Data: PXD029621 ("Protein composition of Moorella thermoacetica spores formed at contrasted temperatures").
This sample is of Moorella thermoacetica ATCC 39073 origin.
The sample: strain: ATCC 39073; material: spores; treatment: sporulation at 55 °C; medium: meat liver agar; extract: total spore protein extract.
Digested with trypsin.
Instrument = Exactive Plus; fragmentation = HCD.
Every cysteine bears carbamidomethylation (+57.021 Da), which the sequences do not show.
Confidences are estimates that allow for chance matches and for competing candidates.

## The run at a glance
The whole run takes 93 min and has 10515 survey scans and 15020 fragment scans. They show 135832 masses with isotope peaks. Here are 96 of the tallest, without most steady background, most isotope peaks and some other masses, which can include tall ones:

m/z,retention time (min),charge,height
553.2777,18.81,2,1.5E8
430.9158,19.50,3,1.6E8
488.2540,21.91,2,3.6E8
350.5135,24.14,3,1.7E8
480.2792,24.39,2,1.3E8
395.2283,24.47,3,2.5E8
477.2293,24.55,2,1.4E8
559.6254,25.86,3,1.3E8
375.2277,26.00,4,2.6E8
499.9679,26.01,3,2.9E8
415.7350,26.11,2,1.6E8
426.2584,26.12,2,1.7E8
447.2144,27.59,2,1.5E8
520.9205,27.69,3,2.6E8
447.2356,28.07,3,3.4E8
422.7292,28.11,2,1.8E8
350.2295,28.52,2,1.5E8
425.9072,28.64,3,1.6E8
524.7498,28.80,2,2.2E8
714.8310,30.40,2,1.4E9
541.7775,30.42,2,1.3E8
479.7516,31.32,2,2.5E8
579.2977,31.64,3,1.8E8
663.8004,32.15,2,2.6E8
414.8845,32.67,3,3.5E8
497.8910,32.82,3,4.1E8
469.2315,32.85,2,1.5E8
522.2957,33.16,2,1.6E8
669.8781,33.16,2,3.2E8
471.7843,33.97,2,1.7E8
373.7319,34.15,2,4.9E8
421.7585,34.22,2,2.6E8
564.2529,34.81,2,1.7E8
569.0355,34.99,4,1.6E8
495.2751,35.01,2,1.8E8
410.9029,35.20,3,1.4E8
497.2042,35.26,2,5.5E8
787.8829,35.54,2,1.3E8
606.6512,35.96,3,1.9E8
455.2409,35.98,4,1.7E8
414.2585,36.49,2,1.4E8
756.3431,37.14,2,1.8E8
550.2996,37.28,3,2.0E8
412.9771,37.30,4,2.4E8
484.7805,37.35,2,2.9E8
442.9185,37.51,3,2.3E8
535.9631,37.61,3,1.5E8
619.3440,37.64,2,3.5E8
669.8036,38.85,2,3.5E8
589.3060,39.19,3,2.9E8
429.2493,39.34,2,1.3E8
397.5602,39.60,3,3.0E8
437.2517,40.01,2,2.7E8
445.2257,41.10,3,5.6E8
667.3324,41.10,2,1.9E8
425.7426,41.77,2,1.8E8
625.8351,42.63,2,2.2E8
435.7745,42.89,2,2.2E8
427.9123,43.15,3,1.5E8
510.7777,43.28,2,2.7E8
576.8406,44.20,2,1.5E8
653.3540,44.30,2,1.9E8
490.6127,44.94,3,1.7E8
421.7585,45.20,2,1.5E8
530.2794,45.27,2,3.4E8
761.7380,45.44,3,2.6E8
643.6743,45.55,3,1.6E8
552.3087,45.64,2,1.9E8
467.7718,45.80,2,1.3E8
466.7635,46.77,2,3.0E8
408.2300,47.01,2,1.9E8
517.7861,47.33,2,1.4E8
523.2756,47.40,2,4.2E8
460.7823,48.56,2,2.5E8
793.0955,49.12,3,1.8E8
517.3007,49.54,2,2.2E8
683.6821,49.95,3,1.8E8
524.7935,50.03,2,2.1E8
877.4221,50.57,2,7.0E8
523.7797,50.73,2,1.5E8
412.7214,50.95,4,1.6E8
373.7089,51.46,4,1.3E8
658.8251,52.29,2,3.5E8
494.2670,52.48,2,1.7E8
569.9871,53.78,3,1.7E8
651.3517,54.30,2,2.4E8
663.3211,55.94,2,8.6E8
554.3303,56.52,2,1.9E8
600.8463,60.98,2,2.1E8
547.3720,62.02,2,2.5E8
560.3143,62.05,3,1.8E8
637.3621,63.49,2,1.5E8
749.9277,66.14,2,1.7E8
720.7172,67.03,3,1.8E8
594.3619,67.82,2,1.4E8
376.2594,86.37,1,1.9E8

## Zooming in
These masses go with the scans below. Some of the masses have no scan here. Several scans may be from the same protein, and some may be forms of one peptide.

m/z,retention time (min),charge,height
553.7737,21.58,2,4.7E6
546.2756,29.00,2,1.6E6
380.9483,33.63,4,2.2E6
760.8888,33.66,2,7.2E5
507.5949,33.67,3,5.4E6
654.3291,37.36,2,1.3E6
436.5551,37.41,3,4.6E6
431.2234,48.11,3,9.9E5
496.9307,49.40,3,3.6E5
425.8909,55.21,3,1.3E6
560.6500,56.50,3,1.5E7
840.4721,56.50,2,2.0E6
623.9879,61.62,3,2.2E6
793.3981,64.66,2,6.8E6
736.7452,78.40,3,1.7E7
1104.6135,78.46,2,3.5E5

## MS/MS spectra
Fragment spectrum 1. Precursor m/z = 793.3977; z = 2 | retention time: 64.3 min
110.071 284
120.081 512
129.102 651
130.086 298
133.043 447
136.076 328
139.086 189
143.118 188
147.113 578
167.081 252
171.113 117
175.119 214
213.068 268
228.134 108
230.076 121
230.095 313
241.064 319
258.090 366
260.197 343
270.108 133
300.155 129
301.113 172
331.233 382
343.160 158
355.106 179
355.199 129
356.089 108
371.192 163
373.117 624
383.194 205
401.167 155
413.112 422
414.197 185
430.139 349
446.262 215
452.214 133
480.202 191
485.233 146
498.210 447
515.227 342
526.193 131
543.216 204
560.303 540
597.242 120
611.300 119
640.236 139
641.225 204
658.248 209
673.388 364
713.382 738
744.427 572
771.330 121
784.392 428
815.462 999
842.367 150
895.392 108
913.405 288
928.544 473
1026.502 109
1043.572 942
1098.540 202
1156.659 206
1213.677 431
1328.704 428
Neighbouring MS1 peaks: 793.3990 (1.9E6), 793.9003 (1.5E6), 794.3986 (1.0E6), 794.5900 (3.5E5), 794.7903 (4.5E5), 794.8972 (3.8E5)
First choice: CPN[+0.9840]GIDIAAINDALK, probability 99%
From: Heterodisulfide reductase, C subunit (Moth_1196, Q2RJ79)
Annotation:
mz,ion
147.113,y1
260.197,y2
331.233,y3
446.262,y4
560.303,y5
673.388,y6
744.427,y7
815.462,y8
928.544,y9
1043.572,y10
1156.659,y11
1213.677,y12
1328.704,y13
713.382,y14++
258.090,b2
373.117,b3
430.139,b4
658.248,b6
771.330,b7
842.367,b8
913.405,b9
129.102,y1-H2O
130.086,y1-NH3
355.106,b3-H2O
356.089,b3-NH3
413.112,b4-NH3
526.193,b5-NH3
640.236,b6-H2O
641.225,b6-NH3
895.392,b9-H2O
133.043,a1
230.095,a2
784.392,precursor-H2O++
143.118,internal GI-CO
171.113,internal GI
228.134,internal IN
230.076,internal ND
270.108,internal PN[+0.9840]G
300.155,internal DIA
301.113,internal NDA
343.160,internal IND
371.192,internal DIAA
383.194,internal PN[+0.9840]GI
401.167,internal N[+0.9840]GID
414.197,internal AIND
611.300,internal PN[+0.9840]GIDI

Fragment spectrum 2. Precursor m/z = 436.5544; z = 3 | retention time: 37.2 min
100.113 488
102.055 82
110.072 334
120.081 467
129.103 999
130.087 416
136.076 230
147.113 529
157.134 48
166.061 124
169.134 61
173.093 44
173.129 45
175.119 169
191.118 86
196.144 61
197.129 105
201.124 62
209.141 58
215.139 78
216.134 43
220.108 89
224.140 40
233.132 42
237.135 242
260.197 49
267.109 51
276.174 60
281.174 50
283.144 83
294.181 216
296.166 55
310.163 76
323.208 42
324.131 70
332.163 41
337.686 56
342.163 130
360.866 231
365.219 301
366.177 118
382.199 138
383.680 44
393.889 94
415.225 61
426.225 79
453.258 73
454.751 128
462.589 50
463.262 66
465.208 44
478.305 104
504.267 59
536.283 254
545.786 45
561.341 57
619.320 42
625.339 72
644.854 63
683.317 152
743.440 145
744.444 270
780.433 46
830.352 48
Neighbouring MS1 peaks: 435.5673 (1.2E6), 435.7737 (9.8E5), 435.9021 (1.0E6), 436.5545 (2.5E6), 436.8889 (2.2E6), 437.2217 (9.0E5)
First choice: VHELGM[+15.9949]M[+15.9949]IAFK, probability 99%
From: Heterodisulfide reductase, C subunit (Moth_1196, Q2RJ79)
Annotation:
mz,ion
147.113,y1
294.181,y2
365.219,y3
478.305,y4
625.339,y5
237.135,b2
366.177,b3
536.283,b5
683.317,b6
342.163,b6++
830.352,b7
129.103,y1-H2O
130.087,y1-NH3
561.341,y5-CH4SO
619.320,b6-CH4SO
209.141,a2
415.225,precursor-CH4SO+++
332.163,internal M[+15.9949]IA
102.055,imm. E
110.072,imm. H
120.081,imm. F

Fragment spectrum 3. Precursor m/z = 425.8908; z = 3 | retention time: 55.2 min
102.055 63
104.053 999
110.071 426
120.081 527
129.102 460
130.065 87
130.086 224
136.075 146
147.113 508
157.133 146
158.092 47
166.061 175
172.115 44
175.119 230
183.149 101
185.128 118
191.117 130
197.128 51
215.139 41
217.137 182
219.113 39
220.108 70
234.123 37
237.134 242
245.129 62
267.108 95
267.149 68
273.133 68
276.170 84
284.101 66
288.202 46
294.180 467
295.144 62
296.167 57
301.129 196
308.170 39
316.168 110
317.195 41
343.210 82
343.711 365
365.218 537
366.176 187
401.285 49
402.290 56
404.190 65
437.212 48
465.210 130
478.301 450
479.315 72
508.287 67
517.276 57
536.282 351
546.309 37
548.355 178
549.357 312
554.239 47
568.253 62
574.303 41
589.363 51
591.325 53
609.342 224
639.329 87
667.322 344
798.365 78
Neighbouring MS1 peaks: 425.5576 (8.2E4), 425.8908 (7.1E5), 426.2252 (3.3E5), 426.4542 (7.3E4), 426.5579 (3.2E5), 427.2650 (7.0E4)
Compared with scan 2, the neutral mass is about 31.99 Da lighter. Shared peaks include that scan's b2, b3, b5, y1, y2, y3 and y4. Moved by the same mass: that scan's b7 to 798.365.
First choice: VHELGMMIAFK, probability 99%
From: Heterodisulfide reductase, C subunit (Moth_1196, Q2RJ79)
Annotation:
mz,ion
147.113,y1
294.180,y2
365.218,y3
478.301,y4
609.342,y5
237.134,b2
366.176,b3
536.282,b5
667.322,b6
798.365,b7
129.102,y1-H2O
130.086,y1-NH3
276.170,y2-H2O
508.287,a5
639.329,a6
157.133,internal IA-CO
185.128,internal IA
191.117,internal AF-CO
219.113,internal AF
267.108,internal HE
316.168,internal MIA
437.212,internal HELG
102.055,imm. E
104.053,imm. M
110.071,imm. H
120.081,imm. F

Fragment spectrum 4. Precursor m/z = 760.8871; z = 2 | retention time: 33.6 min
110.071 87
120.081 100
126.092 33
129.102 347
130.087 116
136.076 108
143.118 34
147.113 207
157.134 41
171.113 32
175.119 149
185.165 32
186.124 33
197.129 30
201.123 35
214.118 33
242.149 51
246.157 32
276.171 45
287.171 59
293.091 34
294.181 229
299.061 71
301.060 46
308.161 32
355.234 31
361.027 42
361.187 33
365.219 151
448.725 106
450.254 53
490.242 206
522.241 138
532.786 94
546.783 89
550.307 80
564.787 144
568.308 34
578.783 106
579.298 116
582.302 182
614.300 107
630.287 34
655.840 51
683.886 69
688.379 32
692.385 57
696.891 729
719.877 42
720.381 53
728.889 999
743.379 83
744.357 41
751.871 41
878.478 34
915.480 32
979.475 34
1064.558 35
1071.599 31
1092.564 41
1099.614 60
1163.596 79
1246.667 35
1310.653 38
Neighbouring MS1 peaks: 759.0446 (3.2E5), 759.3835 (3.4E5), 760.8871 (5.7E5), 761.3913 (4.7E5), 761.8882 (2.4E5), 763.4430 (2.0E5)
Relative to scan 2, this peptide measures about 213.12 Da heavier. The peaks in common include scan 2's y1, y2 and y3. Shifted by that mass, divided by the ion's charge: that scan's b2 to 450.254 (b4 here), b3 to 579.298 (b5 here), b6++ to 448.725 (b8++ here).
First choice: GRVHELGM[+15.9949]M[+15.9949]IAFK, probability 99%
From: Heterodisulfide reductase, C subunit (Moth_1196, Q2RJ79)
Annotation:
mz,ion
147.113,y1
294.181,y2
365.219,y3
450.254,b4
579.298,b5
692.385,b6
448.725,b8++
522.241,b9++
578.783,b10++
614.300,b11++
129.102,y1-H2O
130.087,y1-NH3
276.171,y2-H2O
878.478,y8-CH4SO
979.475,b9-CH4SO
1092.564,b10-CH4SO
1163.596,b11-CH4SO
728.889,precursor-CH4SO++
110.071,imm. H
120.081,imm. F

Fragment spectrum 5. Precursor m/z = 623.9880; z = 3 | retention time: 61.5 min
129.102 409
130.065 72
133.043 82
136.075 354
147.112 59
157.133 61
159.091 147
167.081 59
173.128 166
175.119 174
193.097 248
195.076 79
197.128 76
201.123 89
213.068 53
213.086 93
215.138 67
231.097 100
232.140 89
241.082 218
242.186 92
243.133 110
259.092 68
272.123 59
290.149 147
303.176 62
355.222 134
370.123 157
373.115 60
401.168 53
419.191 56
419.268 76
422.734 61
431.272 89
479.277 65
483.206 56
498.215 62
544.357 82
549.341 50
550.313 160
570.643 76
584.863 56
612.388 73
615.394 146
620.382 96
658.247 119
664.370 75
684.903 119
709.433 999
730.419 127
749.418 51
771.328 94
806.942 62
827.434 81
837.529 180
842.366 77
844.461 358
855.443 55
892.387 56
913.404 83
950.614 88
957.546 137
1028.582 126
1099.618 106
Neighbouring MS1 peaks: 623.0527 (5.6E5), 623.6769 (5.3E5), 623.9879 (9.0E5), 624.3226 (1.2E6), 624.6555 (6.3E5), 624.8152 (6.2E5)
Relative to scan 1, the neutral mass is about 284.16 Da heavier. Shared peaks include that scan's b3, b6, b7, b8 and b9. Shifted by that mass: that scan's y1 to 431.272 (y3 here), y2 to 544.357 (y4 here), y3 to 615.394 (y5 here), y4 to 730.419 (y6 here), y5 to 844.461 (y7 here).
First choice: CPN[+0.9840]GIDIAAINDALKQR, probability 98%
From: Heterodisulfide reductase, C subunit (Moth_1196, Q2RJ79)
Annotation:
mz,ion
175.119,y1
303.176,y2
431.272,y3
544.357,y4
615.394,y5
730.419,y6
844.461,y7
422.734,y7++
957.546,y8
479.277,y8++
1028.582,y9
1099.618,y10
550.313,y10++
664.370,y12++
749.418,y14++
806.942,y15++
570.643,y16+++
373.115,b3
658.247,b6
771.328,b7
842.366,b8
913.404,b9
827.434,y7-NH3
133.043,a1
401.168,internal N[+0.9840]GID
498.215,internal PN[+0.9840]GID

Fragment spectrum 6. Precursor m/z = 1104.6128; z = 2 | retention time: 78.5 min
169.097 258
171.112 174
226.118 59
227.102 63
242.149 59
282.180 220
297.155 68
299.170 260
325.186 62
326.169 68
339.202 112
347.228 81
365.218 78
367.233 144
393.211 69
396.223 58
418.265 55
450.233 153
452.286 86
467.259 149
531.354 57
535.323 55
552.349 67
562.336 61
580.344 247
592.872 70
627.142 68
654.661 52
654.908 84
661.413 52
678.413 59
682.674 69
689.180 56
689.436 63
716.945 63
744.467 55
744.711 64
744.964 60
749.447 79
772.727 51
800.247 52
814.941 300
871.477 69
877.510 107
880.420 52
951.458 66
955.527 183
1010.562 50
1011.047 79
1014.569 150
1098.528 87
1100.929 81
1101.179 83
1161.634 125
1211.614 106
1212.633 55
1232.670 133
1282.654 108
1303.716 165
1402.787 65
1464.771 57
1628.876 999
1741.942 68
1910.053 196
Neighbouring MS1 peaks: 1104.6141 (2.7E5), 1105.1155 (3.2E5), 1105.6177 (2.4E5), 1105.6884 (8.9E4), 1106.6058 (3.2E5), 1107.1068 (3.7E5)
First choice: GIQPALPEVAAFHQAFLASLK, probability 99%
From: Heterodisulfide reductase, C subunit (Moth_1196, Q2RJ79)
Annotation:
mz,ion
347.228,y3
418.265,y4
678.413,y6
749.447,y7
877.510,y8
1014.569,y9
1161.634,y10
1232.670,y11
1303.716,y12
1402.787,y13
1628.876,y15
814.941,y15++
1741.942,y16
871.477,y16++
1910.053,y18
955.527,y18++
171.112,b2
299.170,b3
396.223,b4
467.259,b5
580.344,b6
1011.047,y19-NH3++
450.233,b5-NH3
562.336,b6-H2O
552.349,a6
169.097,internal PA
226.118,internal QP
227.102,internal PE
242.149,internal IQ
282.180,internal PAL
297.155,internal QPA
326.169,internal PEV
339.202,internal IQP

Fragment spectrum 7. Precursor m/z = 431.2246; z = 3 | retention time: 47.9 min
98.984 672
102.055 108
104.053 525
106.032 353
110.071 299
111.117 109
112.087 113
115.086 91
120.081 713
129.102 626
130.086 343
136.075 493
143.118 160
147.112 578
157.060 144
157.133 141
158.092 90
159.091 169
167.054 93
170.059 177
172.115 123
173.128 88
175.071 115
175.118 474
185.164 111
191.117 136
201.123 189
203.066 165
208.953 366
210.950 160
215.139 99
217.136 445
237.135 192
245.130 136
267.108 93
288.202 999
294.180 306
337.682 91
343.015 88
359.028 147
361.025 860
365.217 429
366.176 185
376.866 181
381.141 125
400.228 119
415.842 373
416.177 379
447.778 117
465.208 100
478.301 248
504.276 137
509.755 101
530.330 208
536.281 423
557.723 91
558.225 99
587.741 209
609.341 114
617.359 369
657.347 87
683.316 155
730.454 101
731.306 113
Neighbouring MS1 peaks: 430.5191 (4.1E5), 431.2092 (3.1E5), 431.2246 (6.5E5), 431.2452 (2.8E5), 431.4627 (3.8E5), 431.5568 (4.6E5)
Relative to scan 2, this peptide measures about 15.99 Da lighter. The peaks in common include scan 2's b2, b3, b5, b6, y1, y2, y3 and y4. Shifted by that mass: that scan's y5 to 609.341.
First choice: VHELGM[+15.9949]MIAFK, probability 98%
From: Heterodisulfide reductase, C subunit (Moth_1196, Q2RJ79)
Annotation:
mz,ion
147.112,y1
294.180,y2
365.217,y3
478.301,y4
609.341,y5
237.135,b2
366.176,b3
536.281,b5
683.316,b6
129.102,y1-H2O
130.086,y1-NH3
102.055,imm. E
104.053,imm. M
110.071,imm. H
120.081,imm. F

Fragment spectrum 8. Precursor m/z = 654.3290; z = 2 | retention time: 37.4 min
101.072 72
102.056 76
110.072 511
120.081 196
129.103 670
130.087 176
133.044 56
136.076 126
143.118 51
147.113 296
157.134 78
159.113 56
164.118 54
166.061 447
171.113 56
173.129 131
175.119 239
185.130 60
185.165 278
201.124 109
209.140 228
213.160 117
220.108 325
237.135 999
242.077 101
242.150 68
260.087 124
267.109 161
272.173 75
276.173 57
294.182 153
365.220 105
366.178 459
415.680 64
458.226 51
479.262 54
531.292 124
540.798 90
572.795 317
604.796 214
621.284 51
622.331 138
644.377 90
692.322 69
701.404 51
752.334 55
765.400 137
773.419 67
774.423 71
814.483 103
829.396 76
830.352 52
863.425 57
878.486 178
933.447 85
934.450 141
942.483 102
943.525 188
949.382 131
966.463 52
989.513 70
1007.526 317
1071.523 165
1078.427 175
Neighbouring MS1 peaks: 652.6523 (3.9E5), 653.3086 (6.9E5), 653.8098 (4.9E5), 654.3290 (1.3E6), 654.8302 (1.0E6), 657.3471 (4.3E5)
The same neutral mass as scan 2, in a different charge state and at about the same time. The peaks in common include scan 2's b2, b3, b7, y1, y2 and y3.
First choice: VHELGM[+15.9949]M[+15.9949]IAFK, probability 99%
From: Heterodisulfide reductase, C subunit (Moth_1196, Q2RJ79)
Annotation:
mz,ion
147.113,y1
294.182,y2
365.220,y3
829.396,y7
942.483,y8
1071.523,y9
604.796,y10++
237.135,b2
366.178,b3
479.262,b4
830.352,b7
415.680,b7++
129.103,y1-H2O
130.087,y1-NH3
276.173,y2-H2O
765.400,y7-CH4SO
878.486,y8-CH4SO
1007.526,y9-CH4SO
572.795,y10-CH4SO++
209.140,a2
622.331,precursor-CH4SO++
102.056,imm. E
110.072,imm. H
120.081,imm. F
Likely also present: DGSLCELGQAGAK, charge 2, m/z 653.31; its peaks: b3 260.087, y6 531.292, y7 644.377, y8 773.419, y9 933.447

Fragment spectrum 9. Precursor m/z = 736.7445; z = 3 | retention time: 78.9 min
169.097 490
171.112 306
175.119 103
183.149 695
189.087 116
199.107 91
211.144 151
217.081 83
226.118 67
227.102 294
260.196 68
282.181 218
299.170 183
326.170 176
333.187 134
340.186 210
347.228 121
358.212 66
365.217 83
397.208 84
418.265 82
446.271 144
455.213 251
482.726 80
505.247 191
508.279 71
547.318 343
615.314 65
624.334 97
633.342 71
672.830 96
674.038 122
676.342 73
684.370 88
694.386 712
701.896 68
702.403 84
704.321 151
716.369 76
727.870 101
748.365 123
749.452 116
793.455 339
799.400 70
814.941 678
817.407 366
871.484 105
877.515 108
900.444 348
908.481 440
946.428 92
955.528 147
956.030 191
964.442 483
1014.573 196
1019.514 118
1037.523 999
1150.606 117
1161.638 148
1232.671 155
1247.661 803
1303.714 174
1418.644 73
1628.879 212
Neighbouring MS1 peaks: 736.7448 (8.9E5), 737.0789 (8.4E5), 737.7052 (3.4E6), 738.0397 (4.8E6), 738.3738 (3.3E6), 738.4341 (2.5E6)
Same neutral mass as scan 6, in a different charge state and at about the same time. Shared peaks include that scan's y9, y10, y11, y12, y15, y15++, y16++ and y18++.
First choice: GIQPALPEVAAFHQAFLASLK, probability 99%
From: Heterodisulfide reductase, C subunit (Moth_1196, Q2RJ79)
Annotation:
mz,ion
260.196,y2
347.228,y3
418.265,y4
749.452,y7
877.515,y8
1014.573,y9
1161.638,y10
1232.671,y11
1303.714,y12
701.896,y13++
1628.879,y15
814.941,y15++
871.484,y16++
955.528,y18++
171.112,b2
299.170,b3
282.181,internal PAL
326.170,internal PEV
340.186,internal LPE
397.208,internal PEVA
508.279,internal PALPE
615.314,internal PEVAAF
702.403,y13++ iso1
956.030,y18++ iso1
Likely also present: DTDKPFLM[+15.9949]PIEDVFTITGR, charge 3, m/z 737.71; its peaks: y1 175.119, b2 217.081, y3 333.187, y4 446.271, y5 547.318, y6 694.386, b6 704.321, y7 793.455, b7 817.407, y8 908.481, b8 964.442, y9 1037.523, y10 1150.606, y11 1247.661, b12 1418.644

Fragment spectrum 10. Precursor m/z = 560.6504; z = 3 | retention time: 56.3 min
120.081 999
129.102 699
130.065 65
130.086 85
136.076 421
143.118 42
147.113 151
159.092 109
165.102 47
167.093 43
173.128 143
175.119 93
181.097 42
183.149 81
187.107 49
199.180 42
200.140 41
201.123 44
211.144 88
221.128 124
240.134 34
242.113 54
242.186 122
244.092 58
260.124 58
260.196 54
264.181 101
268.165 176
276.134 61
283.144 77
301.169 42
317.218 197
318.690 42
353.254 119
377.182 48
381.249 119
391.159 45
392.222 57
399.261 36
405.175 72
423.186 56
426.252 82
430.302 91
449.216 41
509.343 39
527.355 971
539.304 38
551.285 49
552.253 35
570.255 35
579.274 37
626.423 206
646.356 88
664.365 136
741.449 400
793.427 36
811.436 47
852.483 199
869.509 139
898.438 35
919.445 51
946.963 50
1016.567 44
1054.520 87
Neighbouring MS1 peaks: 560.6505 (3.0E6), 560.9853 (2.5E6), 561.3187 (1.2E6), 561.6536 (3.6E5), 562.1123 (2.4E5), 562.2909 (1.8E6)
First choice: LKTGTYFQDVPLGLK, probability 99%
From: Heterodisulfide reductase, C subunit (Moth_1196, Q2RJ79)
Annotation:
mz,ion
147.113,y1
260.196,y2
317.218,y3
430.302,y4
527.355,y5
264.181,y5++
626.423,y6
741.449,y7
869.509,y8
1016.567,y9
242.186,b2
664.365,b6
811.436,b7
1054.520,b9
129.102,y1-H2O
130.086,y1-NH3
852.483,y8-NH3
426.252,y8-H2O++
646.356,b6-H2O
793.427,b7-H2O
183.149,internal PL-CO
211.144,internal PL
242.113,internal TGT-H2O
244.092,internal QD
260.124,internal TGT
268.165,internal PLG
276.134,internal FQ
381.249,internal PLGL
391.159,internal FQD
423.186,internal TGTY
120.081,imm. F
136.076,imm. Y

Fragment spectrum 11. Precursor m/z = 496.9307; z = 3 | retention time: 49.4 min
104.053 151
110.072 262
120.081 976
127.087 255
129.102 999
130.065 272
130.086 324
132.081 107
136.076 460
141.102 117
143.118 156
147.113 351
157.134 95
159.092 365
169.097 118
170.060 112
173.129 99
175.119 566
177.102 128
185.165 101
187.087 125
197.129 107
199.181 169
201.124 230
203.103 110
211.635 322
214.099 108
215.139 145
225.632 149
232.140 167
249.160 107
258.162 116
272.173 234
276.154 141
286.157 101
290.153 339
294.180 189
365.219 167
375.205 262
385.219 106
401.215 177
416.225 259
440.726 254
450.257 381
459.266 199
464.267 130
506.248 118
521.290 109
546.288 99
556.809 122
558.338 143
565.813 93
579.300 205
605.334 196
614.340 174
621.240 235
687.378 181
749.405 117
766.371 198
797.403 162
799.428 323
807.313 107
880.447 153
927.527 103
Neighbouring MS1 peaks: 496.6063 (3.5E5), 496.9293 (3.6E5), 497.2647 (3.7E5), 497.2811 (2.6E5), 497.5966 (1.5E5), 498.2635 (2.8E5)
Compared with scan 4, this peptide measures about 31.99 Da lighter. Recurring here: that scan's b4, b5, y1, y2 and y3. Shifted by that mass, divided by the ion's charge: scan 4's b9++ to 506.248.
First choice: GRVHELGMMIAFK, probability 99%
From: Heterodisulfide reductase, C subunit (Moth_1196, Q2RJ79)
Annotation:
mz,ion
147.113,y1
294.180,y2
365.219,y3
797.403,y7
450.257,b4
225.632,b4++
579.300,b5
290.153,b5++
749.405,b7
375.205,b7++
880.447,b8
440.726,b8++
506.248,b9++
129.102,y1-H2O
130.086,y1-NH3
104.053,imm. M
110.072,imm. H
120.081,imm. F

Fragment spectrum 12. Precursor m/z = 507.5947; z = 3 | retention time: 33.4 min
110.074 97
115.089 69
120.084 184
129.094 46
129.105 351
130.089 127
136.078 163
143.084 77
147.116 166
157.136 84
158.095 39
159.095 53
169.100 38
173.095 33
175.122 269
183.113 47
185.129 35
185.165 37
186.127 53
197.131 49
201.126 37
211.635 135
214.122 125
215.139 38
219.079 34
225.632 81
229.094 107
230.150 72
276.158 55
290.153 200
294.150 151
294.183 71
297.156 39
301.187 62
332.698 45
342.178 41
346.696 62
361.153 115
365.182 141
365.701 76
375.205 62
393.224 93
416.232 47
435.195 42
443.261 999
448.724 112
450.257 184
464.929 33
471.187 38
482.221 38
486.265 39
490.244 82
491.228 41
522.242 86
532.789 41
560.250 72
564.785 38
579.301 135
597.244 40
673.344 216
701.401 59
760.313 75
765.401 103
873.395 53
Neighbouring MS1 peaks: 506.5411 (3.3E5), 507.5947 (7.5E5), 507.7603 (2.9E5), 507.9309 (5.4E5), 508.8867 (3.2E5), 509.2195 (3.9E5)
The same neutral mass as scan 4, at another charge and at about the same time. Recurring here: scan 4's b4, b5, b8++, b9++ and y2.
First choice: GRVHELGM[+15.9949]M[+15.9949]IAFK, probability 99%
From: Heterodisulfide reductase, C subunit (Moth_1196, Q2RJ79)
Annotation:
mz,ion
294.183,y2
183.113,y3++
450.257,b4
225.632,b4++
579.301,b5
290.153,b5++
346.696,b6++
375.205,b7++
448.724,b8++
522.242,b9++
765.401,y7-CH4SO
486.265,precursor-CH4SO+++

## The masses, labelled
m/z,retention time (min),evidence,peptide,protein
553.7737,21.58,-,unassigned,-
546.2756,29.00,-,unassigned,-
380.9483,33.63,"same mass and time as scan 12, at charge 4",GRVHELGM[+15.9949]M[+15.9949]IAFK,"Heterodisulfide reductase, C subunit (Q2RJ79)"
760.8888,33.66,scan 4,GRVHELGM[+15.9949]M[+15.9949]IAFK,"Heterodisulfide reductase, C subunit (Q2RJ79)"
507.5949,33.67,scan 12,GRVHELGM[+15.9949]M[+15.9949]IAFK,"Heterodisulfide reductase, C subunit (Q2RJ79)"
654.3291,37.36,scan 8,VHELGM[+15.9949]M[+15.9949]IAFK,"Heterodisulfide reductase, C subunit (Q2RJ79)"
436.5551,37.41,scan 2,VHELGM[+15.9949]M[+15.9949]IAFK,"Heterodisulfide reductase, C subunit (Q2RJ79)"
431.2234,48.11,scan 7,VHELGM[+15.9949]MIAFK,"Heterodisulfide reductase, C subunit (Q2RJ79)"
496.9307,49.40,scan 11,GRVHELGMMIAFK,"Heterodisulfide reductase, C subunit (Q2RJ79)"
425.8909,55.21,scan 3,VHELGMMIAFK,"Heterodisulfide reductase, C subunit (Q2RJ79)"
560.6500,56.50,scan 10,LKTGTYFQDVPLGLK,"Heterodisulfide reductase, C subunit (Q2RJ79)"
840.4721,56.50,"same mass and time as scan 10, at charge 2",LKTGTYFQDVPLGLK,"Heterodisulfide reductase, C subunit (Q2RJ79)"
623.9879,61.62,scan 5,CPN[+0.9840]GIDIAAINDALKQR,"Heterodisulfide reductase, C subunit (Q2RJ79)"
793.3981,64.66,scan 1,CPN[+0.9840]GIDIAAINDALK,"Heterodisulfide reductase, C subunit (Q2RJ79)"
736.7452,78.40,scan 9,GIQPALPEVAAFHQAFLASLK,"Heterodisulfide reductase, C subunit (Q2RJ79)"
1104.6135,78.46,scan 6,GIQPALPEVAAFHQAFLASLK,"Heterodisulfide reductase, C subunit (Q2RJ79)"

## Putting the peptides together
- Scans 1, 2, 3, 4, 5, 6, 7, 8, 9, 10, 11 and 12: 6 peptides of Heterodisulfide reductase, C subunit (Moth_1196, Q2RJ79). These scans cover residues 81-97, 102-122 and 125-152 of its 184 residues.